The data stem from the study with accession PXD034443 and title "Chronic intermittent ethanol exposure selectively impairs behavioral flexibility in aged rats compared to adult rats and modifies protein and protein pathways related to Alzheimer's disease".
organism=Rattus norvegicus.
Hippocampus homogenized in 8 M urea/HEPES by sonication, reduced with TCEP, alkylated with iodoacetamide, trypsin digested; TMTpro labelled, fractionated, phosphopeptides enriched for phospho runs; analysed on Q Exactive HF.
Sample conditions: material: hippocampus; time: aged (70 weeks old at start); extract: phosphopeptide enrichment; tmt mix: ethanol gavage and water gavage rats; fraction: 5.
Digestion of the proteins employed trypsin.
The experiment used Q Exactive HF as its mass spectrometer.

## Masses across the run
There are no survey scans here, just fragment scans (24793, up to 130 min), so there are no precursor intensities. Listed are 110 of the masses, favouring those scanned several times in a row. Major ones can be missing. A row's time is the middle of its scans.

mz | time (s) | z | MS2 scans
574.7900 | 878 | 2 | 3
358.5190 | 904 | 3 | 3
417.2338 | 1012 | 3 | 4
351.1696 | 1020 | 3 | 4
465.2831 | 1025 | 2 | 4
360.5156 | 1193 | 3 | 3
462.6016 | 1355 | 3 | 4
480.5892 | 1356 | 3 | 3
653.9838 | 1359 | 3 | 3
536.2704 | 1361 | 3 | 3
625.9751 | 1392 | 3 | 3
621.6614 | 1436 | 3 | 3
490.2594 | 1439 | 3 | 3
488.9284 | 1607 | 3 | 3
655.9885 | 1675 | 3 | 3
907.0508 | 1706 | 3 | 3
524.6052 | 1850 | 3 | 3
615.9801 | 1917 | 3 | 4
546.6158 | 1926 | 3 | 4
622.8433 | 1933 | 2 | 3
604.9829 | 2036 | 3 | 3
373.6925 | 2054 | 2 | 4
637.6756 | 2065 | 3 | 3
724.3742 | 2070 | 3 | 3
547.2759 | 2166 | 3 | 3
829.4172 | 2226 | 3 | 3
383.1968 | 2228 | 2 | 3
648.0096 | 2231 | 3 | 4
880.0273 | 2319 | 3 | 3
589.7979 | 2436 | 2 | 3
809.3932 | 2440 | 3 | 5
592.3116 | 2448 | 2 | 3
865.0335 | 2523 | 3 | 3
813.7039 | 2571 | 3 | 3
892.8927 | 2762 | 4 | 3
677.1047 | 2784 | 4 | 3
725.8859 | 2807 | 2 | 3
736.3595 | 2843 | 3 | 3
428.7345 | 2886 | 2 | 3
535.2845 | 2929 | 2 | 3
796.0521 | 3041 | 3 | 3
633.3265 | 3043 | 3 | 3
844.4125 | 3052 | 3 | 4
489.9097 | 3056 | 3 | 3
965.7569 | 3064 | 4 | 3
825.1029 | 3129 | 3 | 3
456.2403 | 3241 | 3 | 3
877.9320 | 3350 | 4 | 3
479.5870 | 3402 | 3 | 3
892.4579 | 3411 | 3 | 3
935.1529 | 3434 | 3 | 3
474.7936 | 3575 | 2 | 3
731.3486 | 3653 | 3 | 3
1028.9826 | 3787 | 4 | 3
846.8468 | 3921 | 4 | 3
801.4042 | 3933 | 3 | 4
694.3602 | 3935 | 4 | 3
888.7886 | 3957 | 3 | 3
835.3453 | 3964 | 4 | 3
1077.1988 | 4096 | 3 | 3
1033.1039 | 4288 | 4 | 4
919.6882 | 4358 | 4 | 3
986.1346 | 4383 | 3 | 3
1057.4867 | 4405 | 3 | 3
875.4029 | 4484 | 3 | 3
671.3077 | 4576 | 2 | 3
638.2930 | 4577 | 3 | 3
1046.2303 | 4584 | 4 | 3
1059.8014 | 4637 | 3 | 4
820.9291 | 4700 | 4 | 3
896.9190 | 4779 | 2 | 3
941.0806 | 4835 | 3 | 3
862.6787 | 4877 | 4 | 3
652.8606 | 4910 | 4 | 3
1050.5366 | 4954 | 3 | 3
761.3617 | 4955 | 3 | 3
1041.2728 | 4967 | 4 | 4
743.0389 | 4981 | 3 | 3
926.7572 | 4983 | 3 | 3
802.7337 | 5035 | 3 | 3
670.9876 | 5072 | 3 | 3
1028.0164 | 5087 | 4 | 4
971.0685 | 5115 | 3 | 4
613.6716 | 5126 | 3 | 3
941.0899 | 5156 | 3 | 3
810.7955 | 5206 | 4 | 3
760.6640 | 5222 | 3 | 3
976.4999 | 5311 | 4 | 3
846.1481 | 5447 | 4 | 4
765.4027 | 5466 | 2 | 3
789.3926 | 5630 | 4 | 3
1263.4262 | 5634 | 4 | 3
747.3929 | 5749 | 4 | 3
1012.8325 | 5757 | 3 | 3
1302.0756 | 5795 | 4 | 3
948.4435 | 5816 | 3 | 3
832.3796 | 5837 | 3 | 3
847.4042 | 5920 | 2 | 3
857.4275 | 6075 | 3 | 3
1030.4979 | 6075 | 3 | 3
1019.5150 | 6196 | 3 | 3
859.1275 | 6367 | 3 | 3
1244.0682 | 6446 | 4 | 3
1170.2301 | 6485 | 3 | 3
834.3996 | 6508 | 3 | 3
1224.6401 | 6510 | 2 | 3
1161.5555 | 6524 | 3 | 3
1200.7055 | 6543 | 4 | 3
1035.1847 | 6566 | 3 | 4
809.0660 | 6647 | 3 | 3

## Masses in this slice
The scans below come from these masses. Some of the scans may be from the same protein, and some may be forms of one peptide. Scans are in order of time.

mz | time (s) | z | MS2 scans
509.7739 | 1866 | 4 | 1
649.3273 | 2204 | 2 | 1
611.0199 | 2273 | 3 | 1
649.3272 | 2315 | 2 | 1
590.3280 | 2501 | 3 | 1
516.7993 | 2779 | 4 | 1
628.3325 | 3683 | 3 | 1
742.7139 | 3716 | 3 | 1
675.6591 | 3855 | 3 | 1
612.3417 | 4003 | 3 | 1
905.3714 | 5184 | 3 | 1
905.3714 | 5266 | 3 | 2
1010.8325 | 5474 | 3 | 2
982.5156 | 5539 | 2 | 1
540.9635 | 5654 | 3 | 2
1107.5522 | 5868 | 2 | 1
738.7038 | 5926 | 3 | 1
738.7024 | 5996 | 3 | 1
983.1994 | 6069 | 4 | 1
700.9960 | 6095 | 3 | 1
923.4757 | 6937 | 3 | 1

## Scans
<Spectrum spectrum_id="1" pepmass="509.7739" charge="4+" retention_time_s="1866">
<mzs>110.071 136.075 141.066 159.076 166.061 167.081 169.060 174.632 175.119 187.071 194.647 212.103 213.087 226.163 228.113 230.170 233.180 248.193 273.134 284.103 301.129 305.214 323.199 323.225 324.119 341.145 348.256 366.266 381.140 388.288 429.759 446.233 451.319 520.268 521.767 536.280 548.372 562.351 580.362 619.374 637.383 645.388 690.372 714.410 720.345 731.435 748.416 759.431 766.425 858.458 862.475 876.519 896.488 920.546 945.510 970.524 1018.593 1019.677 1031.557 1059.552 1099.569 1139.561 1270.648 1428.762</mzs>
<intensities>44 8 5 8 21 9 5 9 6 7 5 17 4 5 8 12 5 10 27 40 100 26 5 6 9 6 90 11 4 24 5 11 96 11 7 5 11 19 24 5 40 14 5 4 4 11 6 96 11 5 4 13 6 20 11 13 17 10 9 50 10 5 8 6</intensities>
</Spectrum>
Annotation: 451.319 is y1, 226.163 is y1(2+), 580.362 is y2, 637.383 is y3, 766.425 is y4, 301.129 is b2, 945.510 is b5, 1059.552 is b6, 1270.648 is b8, 562.351 is y2-H2O, 619.374 is y3-H2O, 748.416 is y4-H2O, 521.767 is b6-NH3(2+), 720.345 is b10-NH3(2+), 273.134 is a2, 1031.557 is a6, 159.076 is int(EG-CO), 169.060 is int(EG-H2O), 187.071 is int(EG), 212.103 is int(NP), 213.087 is int(PD), 341.145 is int(PNE), 645.388 is int(PDK[+304.2071]), 759.431 is int(PDK[+304.2071]N), 970.524 is int(PDK[+304.2071]NPN), 110.071 is immonium H, 136.075 is immonium Y, 305.214 is intact tag
Candidate: YHPDK[+304.2071]NPNEGEK[+304.2071], confident

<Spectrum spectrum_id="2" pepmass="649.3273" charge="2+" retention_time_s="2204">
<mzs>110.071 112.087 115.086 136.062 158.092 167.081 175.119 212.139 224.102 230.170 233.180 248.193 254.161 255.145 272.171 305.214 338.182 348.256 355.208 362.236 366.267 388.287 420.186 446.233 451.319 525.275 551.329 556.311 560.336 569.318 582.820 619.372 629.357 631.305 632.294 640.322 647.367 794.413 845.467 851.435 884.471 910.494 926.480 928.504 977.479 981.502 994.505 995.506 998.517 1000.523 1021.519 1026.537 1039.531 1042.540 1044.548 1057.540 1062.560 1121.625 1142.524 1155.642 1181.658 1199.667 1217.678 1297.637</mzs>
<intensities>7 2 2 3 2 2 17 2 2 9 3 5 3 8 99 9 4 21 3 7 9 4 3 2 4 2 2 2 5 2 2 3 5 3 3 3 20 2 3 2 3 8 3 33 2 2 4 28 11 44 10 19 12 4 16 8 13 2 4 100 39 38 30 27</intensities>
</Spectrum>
Annotation: 175.119 is y1, 272.171 is y2, 420.186 is y7(2+), 362.236 is b1, 560.336 is b3, 647.367 is b4, 845.467 is b6, 158.092 is y1-NH3, 254.161 is y2-H2O, 255.145 is y2-NH3, 355.208 is y3-H3PO4, 629.357 is b4-H2O, 928.504 is b7-H3PO4, 619.372 is a4, 640.322 is precursor-H2O(2+), 1297.637 is precursor, 112.087 is immonium R-NH3, 305.214 is intact tag
Candidate: [+304.2071]-GPTSPTT[+79.9663]PR, confident

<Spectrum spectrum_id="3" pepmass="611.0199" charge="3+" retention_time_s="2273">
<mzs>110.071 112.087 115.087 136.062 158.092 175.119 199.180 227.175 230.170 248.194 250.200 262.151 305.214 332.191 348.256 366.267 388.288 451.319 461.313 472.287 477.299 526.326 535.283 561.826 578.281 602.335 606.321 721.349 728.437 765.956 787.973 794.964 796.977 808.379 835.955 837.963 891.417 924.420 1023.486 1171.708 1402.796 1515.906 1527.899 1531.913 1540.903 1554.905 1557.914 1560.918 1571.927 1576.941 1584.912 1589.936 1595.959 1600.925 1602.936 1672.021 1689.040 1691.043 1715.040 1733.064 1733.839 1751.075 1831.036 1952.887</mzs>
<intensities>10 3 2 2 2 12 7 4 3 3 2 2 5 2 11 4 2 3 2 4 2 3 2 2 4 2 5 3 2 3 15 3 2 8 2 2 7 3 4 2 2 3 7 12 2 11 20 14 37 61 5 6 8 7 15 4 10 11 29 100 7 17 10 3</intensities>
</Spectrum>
Annotation: 175.119 is y1, 472.287 is y4, 461.313 is b1, 158.092 is y1-NH3, 1171.708 is y8-H2O, 728.437 is b4-H3PO4, 1831.036 is precursor, 112.087 is immonium R-NH3, 305.214 is intact tag
Candidate: [+304.2071]-RT[+79.9663]PSTK[+304.2071]PTVR, possible; or [+304.2071]-RTPS[+79.9663]TK[+304.2071]PTVR, unlikely; or [+304.2071]-RTPST[+79.9663]K[+304.2071]PTVR, unlikely
Localization is not certain.

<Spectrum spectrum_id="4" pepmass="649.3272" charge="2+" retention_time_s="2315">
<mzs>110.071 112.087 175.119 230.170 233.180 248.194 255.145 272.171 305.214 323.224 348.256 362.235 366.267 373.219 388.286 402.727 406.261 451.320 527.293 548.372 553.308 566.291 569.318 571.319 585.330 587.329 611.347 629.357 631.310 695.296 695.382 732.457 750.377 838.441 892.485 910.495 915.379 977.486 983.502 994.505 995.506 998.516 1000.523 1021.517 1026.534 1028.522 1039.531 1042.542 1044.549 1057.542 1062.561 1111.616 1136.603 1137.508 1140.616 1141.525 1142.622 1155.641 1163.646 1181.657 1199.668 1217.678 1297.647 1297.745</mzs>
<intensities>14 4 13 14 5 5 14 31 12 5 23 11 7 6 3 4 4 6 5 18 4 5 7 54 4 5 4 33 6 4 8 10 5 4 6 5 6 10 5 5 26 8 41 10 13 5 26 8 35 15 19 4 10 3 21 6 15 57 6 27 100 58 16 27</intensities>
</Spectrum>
Same precursor as scan 2, but 2 min later. A modification may sit on another residue here, which would move the fragments between the two sites. The peaks in common include that scan's b1, y1 and y2.
Annotation: 175.119 is y1, 272.171 is y2, 373.219 is y3, 571.319 is y5, 362.235 is b1, 255.145 is y2-NH3, 553.308 is y5-H2O, 838.441 is y8-H3PO4, 629.357 is b4-H3PO4, 1297.647 is precursor, 112.087 is immonium R-NH3, 305.214 is intact tag
Candidate: [+304.2071]-GPTS[+79.9663]PTTPR, probable; or [+304.2071]-GPT[+79.9663]SPTTPR, unlikely
Localization is not certain.

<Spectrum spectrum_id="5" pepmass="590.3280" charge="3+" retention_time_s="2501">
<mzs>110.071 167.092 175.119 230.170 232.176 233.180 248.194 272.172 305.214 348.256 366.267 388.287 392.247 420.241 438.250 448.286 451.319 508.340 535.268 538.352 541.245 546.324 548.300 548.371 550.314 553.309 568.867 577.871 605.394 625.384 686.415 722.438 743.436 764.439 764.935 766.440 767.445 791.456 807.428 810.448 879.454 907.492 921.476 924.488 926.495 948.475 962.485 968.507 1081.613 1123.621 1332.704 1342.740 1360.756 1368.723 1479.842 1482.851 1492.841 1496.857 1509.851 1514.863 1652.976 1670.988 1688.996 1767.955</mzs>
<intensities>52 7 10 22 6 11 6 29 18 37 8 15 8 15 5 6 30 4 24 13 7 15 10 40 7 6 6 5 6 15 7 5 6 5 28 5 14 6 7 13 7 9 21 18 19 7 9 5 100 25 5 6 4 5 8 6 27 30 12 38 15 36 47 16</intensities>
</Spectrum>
Annotation: 451.319 is y1, 548.371 is y2, 420.241 is b1, 535.268 is b2, 568.867 is y5-H3PO4(2+), 1332.704 is y6-NH3, 1123.621 is b5-H3PO4, 392.247 is a1, 305.214 is intact tag
Candidate: [+304.2071]-DDK[+304.2071]SS[+79.9663]PK[+304.2071], likely; or [+304.2071]-DDK[+304.2071]S[+79.9663]SPK[+304.2071], unlikely
Localization is not certain.

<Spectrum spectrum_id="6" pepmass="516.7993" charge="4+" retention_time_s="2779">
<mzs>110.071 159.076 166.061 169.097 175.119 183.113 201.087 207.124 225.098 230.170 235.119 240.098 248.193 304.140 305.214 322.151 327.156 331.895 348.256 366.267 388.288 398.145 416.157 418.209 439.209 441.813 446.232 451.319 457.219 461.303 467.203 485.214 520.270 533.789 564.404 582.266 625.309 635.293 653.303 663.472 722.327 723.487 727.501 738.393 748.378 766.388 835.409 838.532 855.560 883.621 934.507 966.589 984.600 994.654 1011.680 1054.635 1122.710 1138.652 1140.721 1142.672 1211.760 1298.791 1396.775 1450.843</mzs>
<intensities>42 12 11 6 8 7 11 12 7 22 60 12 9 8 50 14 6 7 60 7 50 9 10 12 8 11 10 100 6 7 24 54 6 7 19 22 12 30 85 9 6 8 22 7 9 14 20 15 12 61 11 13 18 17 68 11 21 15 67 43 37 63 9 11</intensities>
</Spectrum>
Annotation: 451.319 is y1, 883.621 is y2, 1011.680 is y3, 1140.721 is y4, 1211.760 is y5, 1298.791 is y6, 235.119 is b2, 322.151 is b3, 485.214 is b4, 582.266 is b5, 653.303 is b6, 327.156 is b6(2+), 766.388 is b7, 994.654 is y3-NH3, 1122.710 is y4-H2O, 304.140 is b3-H2O, 467.203 is b4-H2O, 635.293 is b6-H2O, 748.378 is b7-H2O, 835.409 is b8-H2O, 418.209 is b8-H2O(2+), 207.124 is a2, 457.219 is a4, 625.309 is a6, 738.393 is a7, 159.076 is int(SA), 169.097 is int(PA), 201.087 is int(AE), 225.098 is int(HS), 110.071 is immonium H, 305.214 is intact tag
Candidate: PHSYPALSAEQK[+304.2071]K[+304.2071], confident

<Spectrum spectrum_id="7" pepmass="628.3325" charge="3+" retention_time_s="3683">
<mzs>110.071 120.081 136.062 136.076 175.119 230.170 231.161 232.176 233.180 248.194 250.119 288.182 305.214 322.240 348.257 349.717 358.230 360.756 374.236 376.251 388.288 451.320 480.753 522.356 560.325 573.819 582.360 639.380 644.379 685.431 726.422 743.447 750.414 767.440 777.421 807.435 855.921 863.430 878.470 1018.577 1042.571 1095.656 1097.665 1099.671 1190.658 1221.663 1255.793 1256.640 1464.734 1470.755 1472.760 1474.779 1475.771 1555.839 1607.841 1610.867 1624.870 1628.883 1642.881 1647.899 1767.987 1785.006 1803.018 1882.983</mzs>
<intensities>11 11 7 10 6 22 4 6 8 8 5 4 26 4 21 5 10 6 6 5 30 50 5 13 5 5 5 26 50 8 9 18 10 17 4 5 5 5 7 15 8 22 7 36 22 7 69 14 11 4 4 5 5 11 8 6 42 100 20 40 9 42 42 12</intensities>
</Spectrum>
Annotation: 451.320 is y1, 582.360 is y2, 639.380 is y3, 767.440 is y4, 1042.571 is y6, 231.161 is b1(2+), 288.182 is b2(2+), 750.414 is y4-NH3, 878.470 is y5-NH3, 644.379 is b3-H3PO4, 743.447 is b4-H3PO4, 1018.577 is b6-H3PO4, 573.819 is b7-H3PO4(2+), 1882.983 is precursor, 120.081 is immonium F, 305.214 is intact tag
Candidate: [+304.2071]-RNS[+79.9663]VFQQGMK[+304.2071], confident

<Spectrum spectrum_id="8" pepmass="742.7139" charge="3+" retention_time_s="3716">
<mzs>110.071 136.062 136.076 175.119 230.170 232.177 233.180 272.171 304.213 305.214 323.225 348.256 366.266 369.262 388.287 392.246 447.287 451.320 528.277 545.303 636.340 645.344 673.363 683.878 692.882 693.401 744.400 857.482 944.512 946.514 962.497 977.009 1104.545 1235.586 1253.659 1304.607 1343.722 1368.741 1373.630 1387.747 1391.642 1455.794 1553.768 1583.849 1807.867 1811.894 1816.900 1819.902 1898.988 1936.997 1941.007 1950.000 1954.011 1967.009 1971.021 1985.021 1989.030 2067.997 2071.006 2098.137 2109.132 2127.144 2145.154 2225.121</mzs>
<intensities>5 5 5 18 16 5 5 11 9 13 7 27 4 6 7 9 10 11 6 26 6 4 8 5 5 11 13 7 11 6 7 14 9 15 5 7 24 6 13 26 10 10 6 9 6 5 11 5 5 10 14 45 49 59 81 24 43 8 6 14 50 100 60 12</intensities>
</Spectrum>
Annotation: 175.119 is y1, 545.303 is y5, 673.363 is y6, 744.400 is y7, 857.482 is y8, 944.512 is y9, 1104.545 is y10, 1235.586 is y11, 369.262 is b1(2+), 1553.768 is b8, 528.277 is y5-NH3, 1304.607 is y12-H3PO4, 1391.642 is y13-H3PO4, 447.287 is b3-H3PO4(2+), 636.340 is b6-H3PO4(2+), 692.882 is b7-H3PO4(2+), 1455.794 is b8-H3PO4, 1583.849 is b9-H3PO4, 305.214 is intact tag
Candidate: [+304.2071]-K[+304.2071]SS[+79.9663]MC[+57.0215]SLAQPATTR, probable

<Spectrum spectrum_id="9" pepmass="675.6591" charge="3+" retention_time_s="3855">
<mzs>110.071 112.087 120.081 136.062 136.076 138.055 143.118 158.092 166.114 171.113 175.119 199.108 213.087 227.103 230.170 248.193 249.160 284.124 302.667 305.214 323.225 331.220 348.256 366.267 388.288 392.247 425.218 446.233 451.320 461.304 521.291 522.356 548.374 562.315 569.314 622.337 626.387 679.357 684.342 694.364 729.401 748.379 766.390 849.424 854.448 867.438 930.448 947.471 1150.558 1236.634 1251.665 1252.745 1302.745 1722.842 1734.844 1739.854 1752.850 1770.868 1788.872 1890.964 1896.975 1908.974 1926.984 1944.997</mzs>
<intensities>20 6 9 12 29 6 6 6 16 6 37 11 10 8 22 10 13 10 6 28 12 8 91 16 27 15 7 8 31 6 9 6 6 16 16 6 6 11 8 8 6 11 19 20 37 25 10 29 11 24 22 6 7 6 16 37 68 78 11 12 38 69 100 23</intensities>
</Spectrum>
Annotation: 175.119 is y1, 331.220 is y2, 166.114 is y2(2+), 392.247 is b1, 521.291 is b2, 622.337 is b3, 679.357 is b4, 766.390 is b5, 867.438 is b6, 158.092 is y1-NH3, 729.401 is y6-H3PO4, 947.471 is y8-H3PO4, 748.379 is b5-H2O, 849.424 is b6-H2O, 112.087 is immonium R-NH3, 305.214 is intact tag
Candidate: [+304.2071]-SETGSTISMSS[+79.9663]LERR, possible; or [+304.2071]-SETGSTISMS[+79.9663]SLERR, possible; or [+304.2071]-SETGSTIS[+79.9663]MSSLERR, unlikely
Localization is not certain.

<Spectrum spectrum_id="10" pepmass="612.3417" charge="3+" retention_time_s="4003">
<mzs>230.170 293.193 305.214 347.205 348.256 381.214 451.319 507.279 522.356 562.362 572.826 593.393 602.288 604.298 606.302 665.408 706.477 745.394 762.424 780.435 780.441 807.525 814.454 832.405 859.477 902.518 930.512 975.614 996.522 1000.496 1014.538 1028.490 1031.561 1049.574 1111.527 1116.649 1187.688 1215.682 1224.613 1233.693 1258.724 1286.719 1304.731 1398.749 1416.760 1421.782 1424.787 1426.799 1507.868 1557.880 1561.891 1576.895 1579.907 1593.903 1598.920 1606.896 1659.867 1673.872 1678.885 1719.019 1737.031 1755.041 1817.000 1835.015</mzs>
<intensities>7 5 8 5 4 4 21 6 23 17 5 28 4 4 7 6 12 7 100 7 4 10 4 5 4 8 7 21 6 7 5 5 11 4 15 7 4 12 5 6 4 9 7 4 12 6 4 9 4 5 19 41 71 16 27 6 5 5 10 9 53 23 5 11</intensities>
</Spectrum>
Annotation: 451.319 is y1, 522.356 is y2, 593.393 is y3, 706.477 is y4, 807.525 is y5, 975.614 is y7, 562.362 is b2, 347.205 is b3(2+), 1028.490 is b6, 762.424 is b4-H3PO4, 859.477 is b5-H3PO4, 930.512 is b6-H3PO4, 1031.561 is b7-H3PO4, 1111.527 is b7-H2O, 1224.613 is b8-H2O, 572.826 is b8-H3PO4(2+), 1215.682 is b9-H3PO4, 1286.719 is b10-H3PO4, 665.408 is a3, 1000.496 is a6, 1835.015 is precursor, 305.214 is intact tag
Candidate: [+304.2071]-TRMS[+79.9663]PATIAAK[+304.2071], confident

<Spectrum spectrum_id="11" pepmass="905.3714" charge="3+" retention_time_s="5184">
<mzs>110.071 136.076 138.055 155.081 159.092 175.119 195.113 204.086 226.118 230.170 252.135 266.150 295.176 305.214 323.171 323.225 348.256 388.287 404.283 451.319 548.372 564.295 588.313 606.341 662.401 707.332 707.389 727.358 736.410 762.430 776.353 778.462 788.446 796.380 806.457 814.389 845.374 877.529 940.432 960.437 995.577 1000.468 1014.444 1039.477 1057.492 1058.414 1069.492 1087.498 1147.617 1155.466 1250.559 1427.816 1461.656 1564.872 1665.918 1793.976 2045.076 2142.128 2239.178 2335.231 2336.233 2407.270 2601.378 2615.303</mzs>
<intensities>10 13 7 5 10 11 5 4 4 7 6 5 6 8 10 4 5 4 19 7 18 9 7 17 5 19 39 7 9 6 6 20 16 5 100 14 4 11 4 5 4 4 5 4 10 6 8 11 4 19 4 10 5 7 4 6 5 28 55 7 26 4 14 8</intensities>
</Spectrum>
Annotation: 175.119 is y1, 707.332 is y7, 1058.414 is y10, 1155.466 is y11, 564.295 is b3, 727.358 is b4, 814.389 is b5, 1000.468 is b6, 1087.498 is b7, 1250.559 is b8, 776.353 is y8-H3PO4, 960.437 is y10-H3PO4, 1057.492 is y11-H3PO4, 796.380 is b5-H2O, 1069.492 is b7-H2O, 1461.656 is b10-H3PO4, 136.076 is immonium Y, 159.092 is immonium W, 305.214 is intact tag
Candidate: [+304.2071]-GSDYSWSYQT[+79.9663]PPSS[+79.9663]PSSSSSR, probable

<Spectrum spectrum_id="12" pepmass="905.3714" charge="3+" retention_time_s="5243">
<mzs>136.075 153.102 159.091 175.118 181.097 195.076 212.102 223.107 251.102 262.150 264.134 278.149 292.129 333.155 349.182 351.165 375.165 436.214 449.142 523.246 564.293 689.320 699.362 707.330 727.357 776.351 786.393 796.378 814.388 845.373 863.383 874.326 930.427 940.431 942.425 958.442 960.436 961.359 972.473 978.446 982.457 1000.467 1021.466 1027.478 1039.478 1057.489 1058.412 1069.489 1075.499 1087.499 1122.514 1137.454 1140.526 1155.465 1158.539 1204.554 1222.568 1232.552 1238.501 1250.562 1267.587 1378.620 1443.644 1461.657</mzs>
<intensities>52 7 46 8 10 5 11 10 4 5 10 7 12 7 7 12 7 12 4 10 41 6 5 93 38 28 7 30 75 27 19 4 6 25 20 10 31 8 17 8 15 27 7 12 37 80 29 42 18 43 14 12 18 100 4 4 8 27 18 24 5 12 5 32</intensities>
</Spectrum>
The same precursor as scan 11. The peaks in common include scan 11's b5, b6, b7, b8, y1, y7, y10 and y11.
Annotation: 175.118 is y1, 262.150 is y2, 349.182 is y3, 436.214 is y4, 523.246 is y5, 707.330 is y7, 874.326 is y8, 961.359 is y9, 1058.412 is y10, 1155.465 is y11, 564.293 is b3, 727.357 is b4, 814.388 is b5, 1000.467 is b6, 1087.499 is b7, 1250.562 is b8, 1378.620 is b9, 689.320 is y7-H2O, 776.351 is y8-H3PO4, 863.383 is y9-H3PO4, 960.436 is y10-H3PO4, 1057.489 is y11-H3PO4, 1137.454 is y11-H2O, 1238.501 is y12-H3PO4, 796.378 is b5-H2O, 982.457 is b6-H2O, 1069.489 is b7-H2O, 1232.552 is b8-H2O, 1461.657 is b10-H3PO4, 699.362 is a4, 786.393 is a5, 972.473 is a6, 1222.568 is a8, 223.107 is int(YS-CO), 251.102 is int(YS), 264.134 is int(YQ-CO), 292.129 is int(YQ), 449.142 is int(PPSS[+79.9663]), 136.075 is immonium Y, 159.091 is immonium W
Candidate: [+304.2071]-GSDYSWSYQT[+79.9663]PPSS[+79.9663]PSSSSSR, confident

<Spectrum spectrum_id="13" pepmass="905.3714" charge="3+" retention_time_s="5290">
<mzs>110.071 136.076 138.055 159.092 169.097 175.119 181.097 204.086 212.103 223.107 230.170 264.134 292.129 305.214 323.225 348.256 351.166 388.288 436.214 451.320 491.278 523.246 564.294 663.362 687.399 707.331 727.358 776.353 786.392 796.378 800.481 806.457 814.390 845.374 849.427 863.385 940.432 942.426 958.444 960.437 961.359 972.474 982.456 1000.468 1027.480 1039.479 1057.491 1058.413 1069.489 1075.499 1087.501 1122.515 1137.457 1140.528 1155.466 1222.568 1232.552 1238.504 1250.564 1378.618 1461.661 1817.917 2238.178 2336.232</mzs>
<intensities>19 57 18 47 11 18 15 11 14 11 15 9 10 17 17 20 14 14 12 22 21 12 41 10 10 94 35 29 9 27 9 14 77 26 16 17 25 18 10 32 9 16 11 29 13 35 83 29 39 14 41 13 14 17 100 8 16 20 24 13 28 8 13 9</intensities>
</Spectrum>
Same precursor as scan 11, but 2 min later. The peaks in common include that scan's b5, b6, b7, b8, y1, y7, y10 and y11.
Annotation: 175.119 is y1, 436.214 is y4, 523.246 is y5, 707.331 is y7, 961.359 is y9, 1058.413 is y10, 1155.466 is y11, 564.294 is b3, 727.358 is b4, 814.390 is b5, 1000.468 is b6, 1087.501 is b7, 1250.564 is b8, 1378.618 is b9, 776.353 is y8-H3PO4, 863.385 is y9-H3PO4, 960.437 is y10-H3PO4, 1057.491 is y11-H3PO4, 1137.457 is y11-H2O, 1238.504 is y12-H3PO4, 796.378 is b5-H2O, 982.456 is b6-H2O, 1069.489 is b7-H2O, 1232.552 is b8-H2O, 1461.661 is b10-H3PO4, 786.392 is a5, 972.474 is a6, 1222.568 is a8, 264.134 is int(YQ-CO), 292.129 is int(YQ), 136.076 is immonium Y, 159.092 is immonium W, 305.214 is intact tag
Candidate: [+304.2071]-GSDYSWSYQT[+79.9663]PPSS[+79.9663]PSSSSSR, probable

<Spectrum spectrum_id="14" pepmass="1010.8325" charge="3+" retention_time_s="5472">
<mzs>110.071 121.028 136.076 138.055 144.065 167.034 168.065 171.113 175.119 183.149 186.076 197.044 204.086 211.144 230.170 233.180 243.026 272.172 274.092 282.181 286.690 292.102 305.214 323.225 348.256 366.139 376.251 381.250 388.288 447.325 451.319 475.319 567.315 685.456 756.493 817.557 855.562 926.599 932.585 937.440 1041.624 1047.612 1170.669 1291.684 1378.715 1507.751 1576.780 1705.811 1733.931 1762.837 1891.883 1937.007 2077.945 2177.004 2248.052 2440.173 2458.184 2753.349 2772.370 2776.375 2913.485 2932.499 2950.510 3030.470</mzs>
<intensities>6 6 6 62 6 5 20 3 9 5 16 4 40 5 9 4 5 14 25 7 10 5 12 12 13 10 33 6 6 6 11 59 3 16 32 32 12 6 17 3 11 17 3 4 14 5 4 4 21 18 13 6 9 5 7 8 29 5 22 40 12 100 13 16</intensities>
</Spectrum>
Annotation: 175.119 is y1, 272.172 is y2, 817.557 is y4, 932.585 is y5, 1047.612 is y6, 1291.684 is y8, 1378.715 is y9, 1507.751 is y10, 376.251 is b1, 475.319 is b2, 685.456 is b4, 756.493 is b5, 855.562 is b6, 926.599 is b7, 1041.624 is b8, 1170.669 is b9, 1576.780 is y11-H3PO4, 1705.811 is y12-H3PO4, 1762.837 is y13-H3PO4, 1891.883 is y14-H3PO4, 2077.945 is y16-H3PO4, 2177.004 is y17-H3PO4, 2248.052 is y18-H3PO4, 2458.184 is y20-H3PO4, 348.256 is a1, 447.325 is a2, 3030.470 is precursor, 171.113 is int(AV), 183.149 is int(PI-CO), 211.144 is int(PI), 282.181 is int(PIA), 381.250 is int(VPIA), 567.315 is int(PIAVAD), 305.214 is intact tag
Candidate: [+304.2071]-AVPIAVADEGES[+79.9663]ESEDDDLK[+304.2071]PR, confident

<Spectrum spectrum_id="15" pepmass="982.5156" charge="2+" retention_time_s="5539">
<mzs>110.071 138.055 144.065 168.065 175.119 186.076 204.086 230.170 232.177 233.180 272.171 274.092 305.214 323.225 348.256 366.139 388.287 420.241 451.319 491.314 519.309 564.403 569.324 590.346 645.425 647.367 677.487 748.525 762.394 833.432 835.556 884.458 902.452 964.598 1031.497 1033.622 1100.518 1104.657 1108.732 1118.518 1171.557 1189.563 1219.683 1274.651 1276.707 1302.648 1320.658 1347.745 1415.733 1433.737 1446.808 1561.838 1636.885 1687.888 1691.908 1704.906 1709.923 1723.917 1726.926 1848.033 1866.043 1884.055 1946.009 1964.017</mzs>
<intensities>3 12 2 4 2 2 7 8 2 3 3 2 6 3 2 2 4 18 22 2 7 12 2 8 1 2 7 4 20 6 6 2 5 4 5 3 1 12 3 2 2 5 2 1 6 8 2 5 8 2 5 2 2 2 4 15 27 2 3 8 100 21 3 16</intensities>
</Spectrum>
Annotation: 451.319 is y1, 564.403 is y2, 677.487 is y3, 748.525 is y4, 835.556 is y5, 964.598 is y6, 420.241 is b1, 519.309 is b2, 590.346 is b3, 647.367 is b4, 762.394 is b5, 833.432 is b6, 1033.622 is y7-H3PO4, 1104.657 is y8-H3PO4, 1219.683 is y9-H3PO4, 1276.707 is y10-H3PO4, 1347.745 is y11-H3PO4, 1446.808 is y12-H3PO4, 902.452 is b7-H3PO4, 1031.497 is b8-H3PO4, 1118.518 is b9-H3PO4, 1189.563 is b10-H3PO4, 1302.648 is b11-H3PO4, 1415.733 is b12-H3PO4, 491.314 is a2, 1964.017 is precursor, 305.214 is intact tag
Candidate: [+304.2071]-DVAGDAS[+79.9663]ESALLK[+304.2071], confident

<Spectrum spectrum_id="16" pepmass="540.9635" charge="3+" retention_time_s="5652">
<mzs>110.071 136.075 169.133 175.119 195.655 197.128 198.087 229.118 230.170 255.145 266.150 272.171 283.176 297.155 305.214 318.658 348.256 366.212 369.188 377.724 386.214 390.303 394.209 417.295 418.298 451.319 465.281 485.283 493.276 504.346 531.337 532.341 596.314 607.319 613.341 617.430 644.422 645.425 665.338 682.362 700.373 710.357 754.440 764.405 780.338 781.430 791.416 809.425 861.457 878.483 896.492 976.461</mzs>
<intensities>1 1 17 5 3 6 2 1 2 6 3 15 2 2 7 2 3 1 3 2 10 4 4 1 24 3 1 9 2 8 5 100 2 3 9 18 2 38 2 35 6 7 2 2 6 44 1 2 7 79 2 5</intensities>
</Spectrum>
Annotation: 175.119 is y1, 272.171 is y2, 386.214 is y3, 485.283 is y4, 613.341 is y5, 780.338 is y6, 976.461 is y8, 418.298 is b1, 532.341 is b2, 645.425 is b3, 255.145 is y2-NH3, 369.188 is y3-NH3, 596.314 is y5-NH3, 682.362 is y6-H3PO4, 781.430 is y7-H3PO4, 878.483 is y8-H3PO4, 390.303 is a1, 504.346 is a2, 617.430 is a3, 169.133 is int(PV-CO), 197.128 is int(PV), 305.214 is intact tag
Candidate: [+304.2071]-LNIPVS[+79.9663]QVNPR, confident

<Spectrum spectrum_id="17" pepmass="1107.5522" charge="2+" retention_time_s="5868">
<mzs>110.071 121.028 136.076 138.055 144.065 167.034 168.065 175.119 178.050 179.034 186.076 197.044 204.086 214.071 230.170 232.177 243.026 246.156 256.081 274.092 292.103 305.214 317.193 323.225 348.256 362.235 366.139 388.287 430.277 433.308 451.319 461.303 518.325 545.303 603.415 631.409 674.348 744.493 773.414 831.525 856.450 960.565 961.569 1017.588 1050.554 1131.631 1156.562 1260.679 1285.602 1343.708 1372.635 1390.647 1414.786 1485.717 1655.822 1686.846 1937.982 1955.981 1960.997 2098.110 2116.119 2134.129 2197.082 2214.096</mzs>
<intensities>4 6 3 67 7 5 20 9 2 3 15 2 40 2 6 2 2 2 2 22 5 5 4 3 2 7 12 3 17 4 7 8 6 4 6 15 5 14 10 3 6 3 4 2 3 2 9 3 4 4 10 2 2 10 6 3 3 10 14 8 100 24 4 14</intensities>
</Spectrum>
Annotation: 175.119 is y1, 246.156 is y2, 317.193 is y3, 430.277 is y4, 545.303 is y5, 674.348 is y6, 773.414 is y7, 362.235 is b1, 461.303 is b2, 518.325 is b3, 631.409 is b4, 744.493 is b5, 831.525 is b6, 960.565 is b7, 1017.588 is b8, 1131.631 is b9, 1260.679 is b10, 856.450 is y8-H3PO4, 1156.562 is y11-H3PO4, 1285.602 is y12-H3PO4, 1372.635 is y13-H3PO4, 1485.717 is y14-H3PO4, 1655.822 is y16-H3PO4, 1343.708 is b11-H3PO4, 1686.846 is b14-H3PO4, 433.308 is a2, 603.415 is a4, 2214.096 is precursor, 305.214 is intact tag
Candidate: [+304.2071]-GVGIISEGNET[+79.9663]VEDIAAR, confident

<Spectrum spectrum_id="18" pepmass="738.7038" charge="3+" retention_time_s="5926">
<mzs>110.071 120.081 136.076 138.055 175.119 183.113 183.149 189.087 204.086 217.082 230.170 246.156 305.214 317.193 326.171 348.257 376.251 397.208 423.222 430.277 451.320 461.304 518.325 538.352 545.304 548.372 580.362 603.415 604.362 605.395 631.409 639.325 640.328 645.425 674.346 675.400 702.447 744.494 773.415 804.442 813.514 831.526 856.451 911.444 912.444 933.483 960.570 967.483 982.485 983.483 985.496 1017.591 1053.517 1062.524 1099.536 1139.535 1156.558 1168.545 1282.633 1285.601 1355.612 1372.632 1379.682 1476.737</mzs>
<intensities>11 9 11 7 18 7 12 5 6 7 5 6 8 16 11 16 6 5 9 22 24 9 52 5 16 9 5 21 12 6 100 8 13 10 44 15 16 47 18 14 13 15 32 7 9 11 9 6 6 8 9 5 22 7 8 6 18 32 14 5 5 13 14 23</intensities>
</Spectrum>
The same neutral mass as scan 17, at another charge. The peaks in common include scan 17's b8, y1, y2, y3, y4, y5, y6 and y7.
Annotation: 175.119 is y1, 246.156 is y2, 317.193 is y3, 430.277 is y4, 545.304 is y5, 674.346 is y6, 773.415 is y7, 461.304 is b2, 518.325 is b3, 631.409 is b4, 744.494 is b5, 831.526 is b6, 960.570 is b7, 1017.591 is b8, 856.451 is y8-H3PO4, 985.496 is y9-H3PO4, 1099.536 is y10-H3PO4, 1156.558 is y11-H3PO4, 1285.601 is y12-H3PO4, 1372.632 is y13-H3PO4, 813.514 is b6-H2O, 603.415 is a4, 189.087 is int(SE-CO), 217.082 is int(SE), 305.214 is intact tag
Candidate: [+304.2071]-GVGIISEGNET[+79.9663]VEDIAAR, confident

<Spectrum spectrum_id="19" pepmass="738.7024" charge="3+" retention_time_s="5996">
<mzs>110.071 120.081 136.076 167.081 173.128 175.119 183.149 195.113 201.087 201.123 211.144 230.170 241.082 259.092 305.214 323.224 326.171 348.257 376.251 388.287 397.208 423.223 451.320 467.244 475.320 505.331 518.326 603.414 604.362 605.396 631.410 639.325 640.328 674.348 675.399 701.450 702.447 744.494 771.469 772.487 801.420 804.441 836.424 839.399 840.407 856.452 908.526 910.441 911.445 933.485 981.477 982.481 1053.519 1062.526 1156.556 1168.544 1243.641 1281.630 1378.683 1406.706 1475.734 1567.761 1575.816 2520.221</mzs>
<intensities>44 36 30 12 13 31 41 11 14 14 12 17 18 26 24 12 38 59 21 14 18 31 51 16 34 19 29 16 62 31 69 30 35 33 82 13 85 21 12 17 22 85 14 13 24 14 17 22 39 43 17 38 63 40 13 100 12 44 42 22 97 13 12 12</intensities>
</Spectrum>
Same precursor as scan 18. Shared peaks include that scan's b3, b4, b5, y1 and y6.
Annotation: 175.119 is y1, 674.348 is y6, 518.326 is b3, 631.410 is b4, 744.494 is b5, 856.452 is y8-H3PO4, 1156.556 is y11-H3PO4, 1243.641 is b10-NH3, 603.414 is a4, 305.214 is intact tag
Candidate: [+304.2071]-GVGIISEGNET[+79.9663]VEDIAAR, likely; or [+304.2071]-GVGIIS[+79.9663]EGNETVEDIAAR, unlikely
Localization is not certain.

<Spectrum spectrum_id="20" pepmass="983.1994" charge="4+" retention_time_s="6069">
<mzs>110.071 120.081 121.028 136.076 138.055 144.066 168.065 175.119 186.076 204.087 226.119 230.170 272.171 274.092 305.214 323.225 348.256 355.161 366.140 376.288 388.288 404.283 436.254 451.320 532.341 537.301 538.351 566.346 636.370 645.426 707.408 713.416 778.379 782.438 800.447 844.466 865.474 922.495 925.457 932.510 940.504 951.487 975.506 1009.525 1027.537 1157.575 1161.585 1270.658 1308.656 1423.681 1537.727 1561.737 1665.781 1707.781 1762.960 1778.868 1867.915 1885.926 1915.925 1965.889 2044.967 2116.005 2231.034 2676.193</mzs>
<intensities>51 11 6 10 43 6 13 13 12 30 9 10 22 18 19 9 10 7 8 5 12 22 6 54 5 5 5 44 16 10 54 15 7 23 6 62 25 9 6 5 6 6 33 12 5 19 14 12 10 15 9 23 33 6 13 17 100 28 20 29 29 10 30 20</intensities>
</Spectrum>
Annotation: 451.320 is y1, 566.346 is y2, 713.416 is y3, 800.447 is y4, 436.254 is b1, 537.301 is b2, 636.370 is b3, 707.408 is b4, 844.466 is b5, 975.506 is b6, 1161.585 is b7, 1308.656 is b8, 1423.681 is b9, 1537.727 is b10, 1665.781 is b11, 1778.868 is b12, 1915.925 is b13, 2044.967 is b14, 2116.005 is b15, 2231.034 is b16, 782.438 is y4-H2O, 940.504 is y6-H3PO4, 1027.537 is y7-H3PO4, 110.071 is immonium H, 120.081 is immonium F, 305.214 is intact tag
Candidate: [+304.2071]-MTVAHMWFDNQIHEADTTEDQSGT[+79.9663]SFDK[+304.2071], possible; or [+304.2071]-MTVAHMWFDNQIHEADTTEDQSGTS[+79.9663]FDK[+304.2071], unlikely; or [+304.2071]-MTVAHMWFDNQIHEADTTEDQS[+79.9663]GTSFDK[+304.2071], unlikely
Localization is not certain.

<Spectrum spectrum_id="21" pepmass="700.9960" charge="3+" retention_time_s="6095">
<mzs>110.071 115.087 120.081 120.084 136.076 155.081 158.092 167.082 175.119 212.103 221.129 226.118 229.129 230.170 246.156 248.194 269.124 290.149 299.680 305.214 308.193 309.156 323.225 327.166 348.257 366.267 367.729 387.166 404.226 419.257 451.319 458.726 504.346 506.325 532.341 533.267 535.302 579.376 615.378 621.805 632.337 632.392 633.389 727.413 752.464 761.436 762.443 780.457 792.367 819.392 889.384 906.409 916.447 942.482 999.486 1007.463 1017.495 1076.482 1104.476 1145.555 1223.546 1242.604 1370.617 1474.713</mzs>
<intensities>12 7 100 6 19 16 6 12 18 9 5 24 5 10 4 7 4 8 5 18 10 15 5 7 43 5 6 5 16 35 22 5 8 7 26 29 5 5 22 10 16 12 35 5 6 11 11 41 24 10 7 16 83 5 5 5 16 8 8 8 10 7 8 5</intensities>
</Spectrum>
Annotation: 175.119 is y1, 246.156 is y2, 404.226 is y4, 533.267 is y5, 632.337 is y6, 792.367 is y7, 906.409 is y8, 1007.463 is y9, 419.257 is b1, 532.341 is b2, 633.389 is b3, 780.457 is b4, 158.092 is y1-NH3, 229.129 is y2-NH3, 889.384 is y8-NH3, 1076.482 is y10-H3PO4, 1223.546 is y11-H3PO4, 1370.617 is y12-H3PO4, 615.378 is b3-H2O, 762.443 is b4-H2O, 504.346 is a2, 752.464 is a4, 120.081 is immonium F, 305.214 is intact tag
Candidate: [+304.2071]-NITFFS[+79.9663]TNC[+57.0215]VEGTAR, probable; or [+304.2071]-NITFFST[+79.9663]NC[+57.0215]VEGTAR, unlikely
Localization is not certain.

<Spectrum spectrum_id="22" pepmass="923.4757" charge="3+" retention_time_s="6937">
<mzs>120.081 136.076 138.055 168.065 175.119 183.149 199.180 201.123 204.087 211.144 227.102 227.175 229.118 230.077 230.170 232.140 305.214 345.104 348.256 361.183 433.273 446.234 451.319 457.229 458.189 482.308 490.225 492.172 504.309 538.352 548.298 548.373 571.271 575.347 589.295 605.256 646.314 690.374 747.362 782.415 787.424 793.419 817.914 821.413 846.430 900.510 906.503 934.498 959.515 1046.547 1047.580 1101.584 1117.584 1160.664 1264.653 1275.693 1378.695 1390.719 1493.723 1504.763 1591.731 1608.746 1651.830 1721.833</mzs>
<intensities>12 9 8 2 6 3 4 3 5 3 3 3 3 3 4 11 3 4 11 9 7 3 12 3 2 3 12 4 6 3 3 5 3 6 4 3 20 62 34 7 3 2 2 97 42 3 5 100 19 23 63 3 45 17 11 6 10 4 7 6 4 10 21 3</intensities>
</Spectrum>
Annotation: 175.119 is y1, 232.140 is y2, 361.183 is y3, 490.225 is y4, 589.295 is y5, 646.314 is y6, 747.362 is y7, 846.430 is y8, 959.515 is y9, 1046.547 is y10, 1117.584 is y11, 1264.653 is y12, 1378.695 is y13, 1493.723 is y14, 1608.746 is y15, 1721.833 is y16, 433.273 is b1, 504.309 is b2, 575.347 is b3, 690.374 is b4, 821.413 is b5, 934.498 is b6, 1047.580 is b7, 1160.664 is b8, 1275.693 is b9, 1390.719 is b10, 1504.763 is b11, 1651.830 is b12, 1591.731 is y15-NH3, 793.419 is a5, 906.503 is a6, 199.180 is int(IL-CO), 201.123 is int(SI), 227.175 is int(IL), 229.118 is int(LD), 230.077 is int(DN), 345.104 is int(DDN), 457.229 is int(LLDD), 458.189 is int(LDDN), 492.172 is int(DDNF), 120.081 is immonium F, 305.214 is intact tag
Candidate: [+304.2071]-QAADMILLDDNFASIVTGVEEGR, confident

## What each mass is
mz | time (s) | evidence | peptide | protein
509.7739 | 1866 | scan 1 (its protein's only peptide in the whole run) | YHPDK[+304.2071]NPNEGEK[+304.2071] | Dnaja1 (rests on one peptide)
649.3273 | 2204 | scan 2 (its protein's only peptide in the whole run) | [+304.2071]-GPTSPTT[+79.9663]PR | Npdc1 (rests on one peptide)
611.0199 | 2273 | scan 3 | [+304.2071]-RT[+79.9663]PSTK[+304.2071]PTVR (site uncertain) | Mtss2
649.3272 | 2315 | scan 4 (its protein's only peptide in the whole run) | [+304.2071]-GPTS[+79.9663]PTTPR (site uncertain) | Npdc1 (rests on one peptide)
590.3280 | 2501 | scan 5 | [+304.2071]-DDK[+304.2071]SS[+79.9663]PK[+304.2071] (site uncertain) | Atp1a3
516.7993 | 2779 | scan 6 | PHSYPALSAEQK[+304.2071]K[+304.2071] | Aldoc
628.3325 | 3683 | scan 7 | [+304.2071]-RNS[+79.9663]VFQQGMK[+304.2071] | Atp1a3 (or a close relative)
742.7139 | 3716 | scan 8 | [+304.2071]-K[+304.2071]SS[+79.9663]MC[+57.0215]SLAQPATTR | a variant or close relative of Mtss2
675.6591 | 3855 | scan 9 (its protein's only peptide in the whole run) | [+304.2071]-SETGSTISMSS[+79.9663]LERR (site uncertain) | Adgrb3 (rests on one peptide)
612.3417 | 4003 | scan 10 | [+304.2071]-TRMS[+79.9663]PATIAAK[+304.2071] | Mtss2
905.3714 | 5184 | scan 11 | [+304.2071]-GSDYSWSYQT[+79.9663]PPSS[+79.9663]PSSSSSR | Mtss2
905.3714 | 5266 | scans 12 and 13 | [+304.2071]-GSDYSWSYQT[+79.9663]PPSS[+79.9663]PSSSSSR | Mtss2
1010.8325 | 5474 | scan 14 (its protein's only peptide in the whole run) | [+304.2071]-AVPIAVADEGES[+79.9663]ESEDDDLK[+304.2071]PR | Usp20 (rests on one peptide)
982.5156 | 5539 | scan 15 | [+304.2071]-DVAGDAS[+79.9663]ESALLK[+304.2071] | Atp1a3
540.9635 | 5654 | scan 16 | [+304.2071]-LNIPVS[+79.9663]QVNPR | Atp1a3 (or a close relative)
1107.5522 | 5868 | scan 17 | [+304.2071]-GVGIISEGNET[+79.9663]VEDIAAR | Atp1a3 (or a close relative)
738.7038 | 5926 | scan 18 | [+304.2071]-GVGIISEGNET[+79.9663]VEDIAAR | Atp1a3 (or a close relative)
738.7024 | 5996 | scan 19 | [+304.2071]-GVGIISEGNET[+79.9663]VEDIAAR (site uncertain) | Atp1a3 (or a close relative)
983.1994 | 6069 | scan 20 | [+304.2071]-MTVAHMWFDNQIHEADTTEDQSGT[+79.9663]SFDK[+304.2071] (site uncertain) | Atp1a3
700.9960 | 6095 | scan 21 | [+304.2071]-NITFFS[+79.9663]TNC[+57.0215]VEGTAR (site uncertain) | Atp1a3
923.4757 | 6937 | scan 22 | [+304.2071]-QAADMILLDDNFASIVTGVEEGR | Atp1a3 (or a close relative)

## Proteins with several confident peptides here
- Scans 3, 8, 10, 11, 12 and 13: 4 peptides of MTSS I-BAR domain containing 2 (Mtss2, D4A3S6) or of its close relatives.
- Scans 5, 7, 15, 16, 17, 18, 19, 20, 21 and 22: 8 peptides of Sodium/potassium-transporting ATPase subunit alpha-3 (Atp1a3, P06687). These scans cover residues 6-12, 231-245, 376-403, 436-448, 620-648, 734-756 and 931-940 of its 1013 residues. 4 of the peptides could also come from a close relative.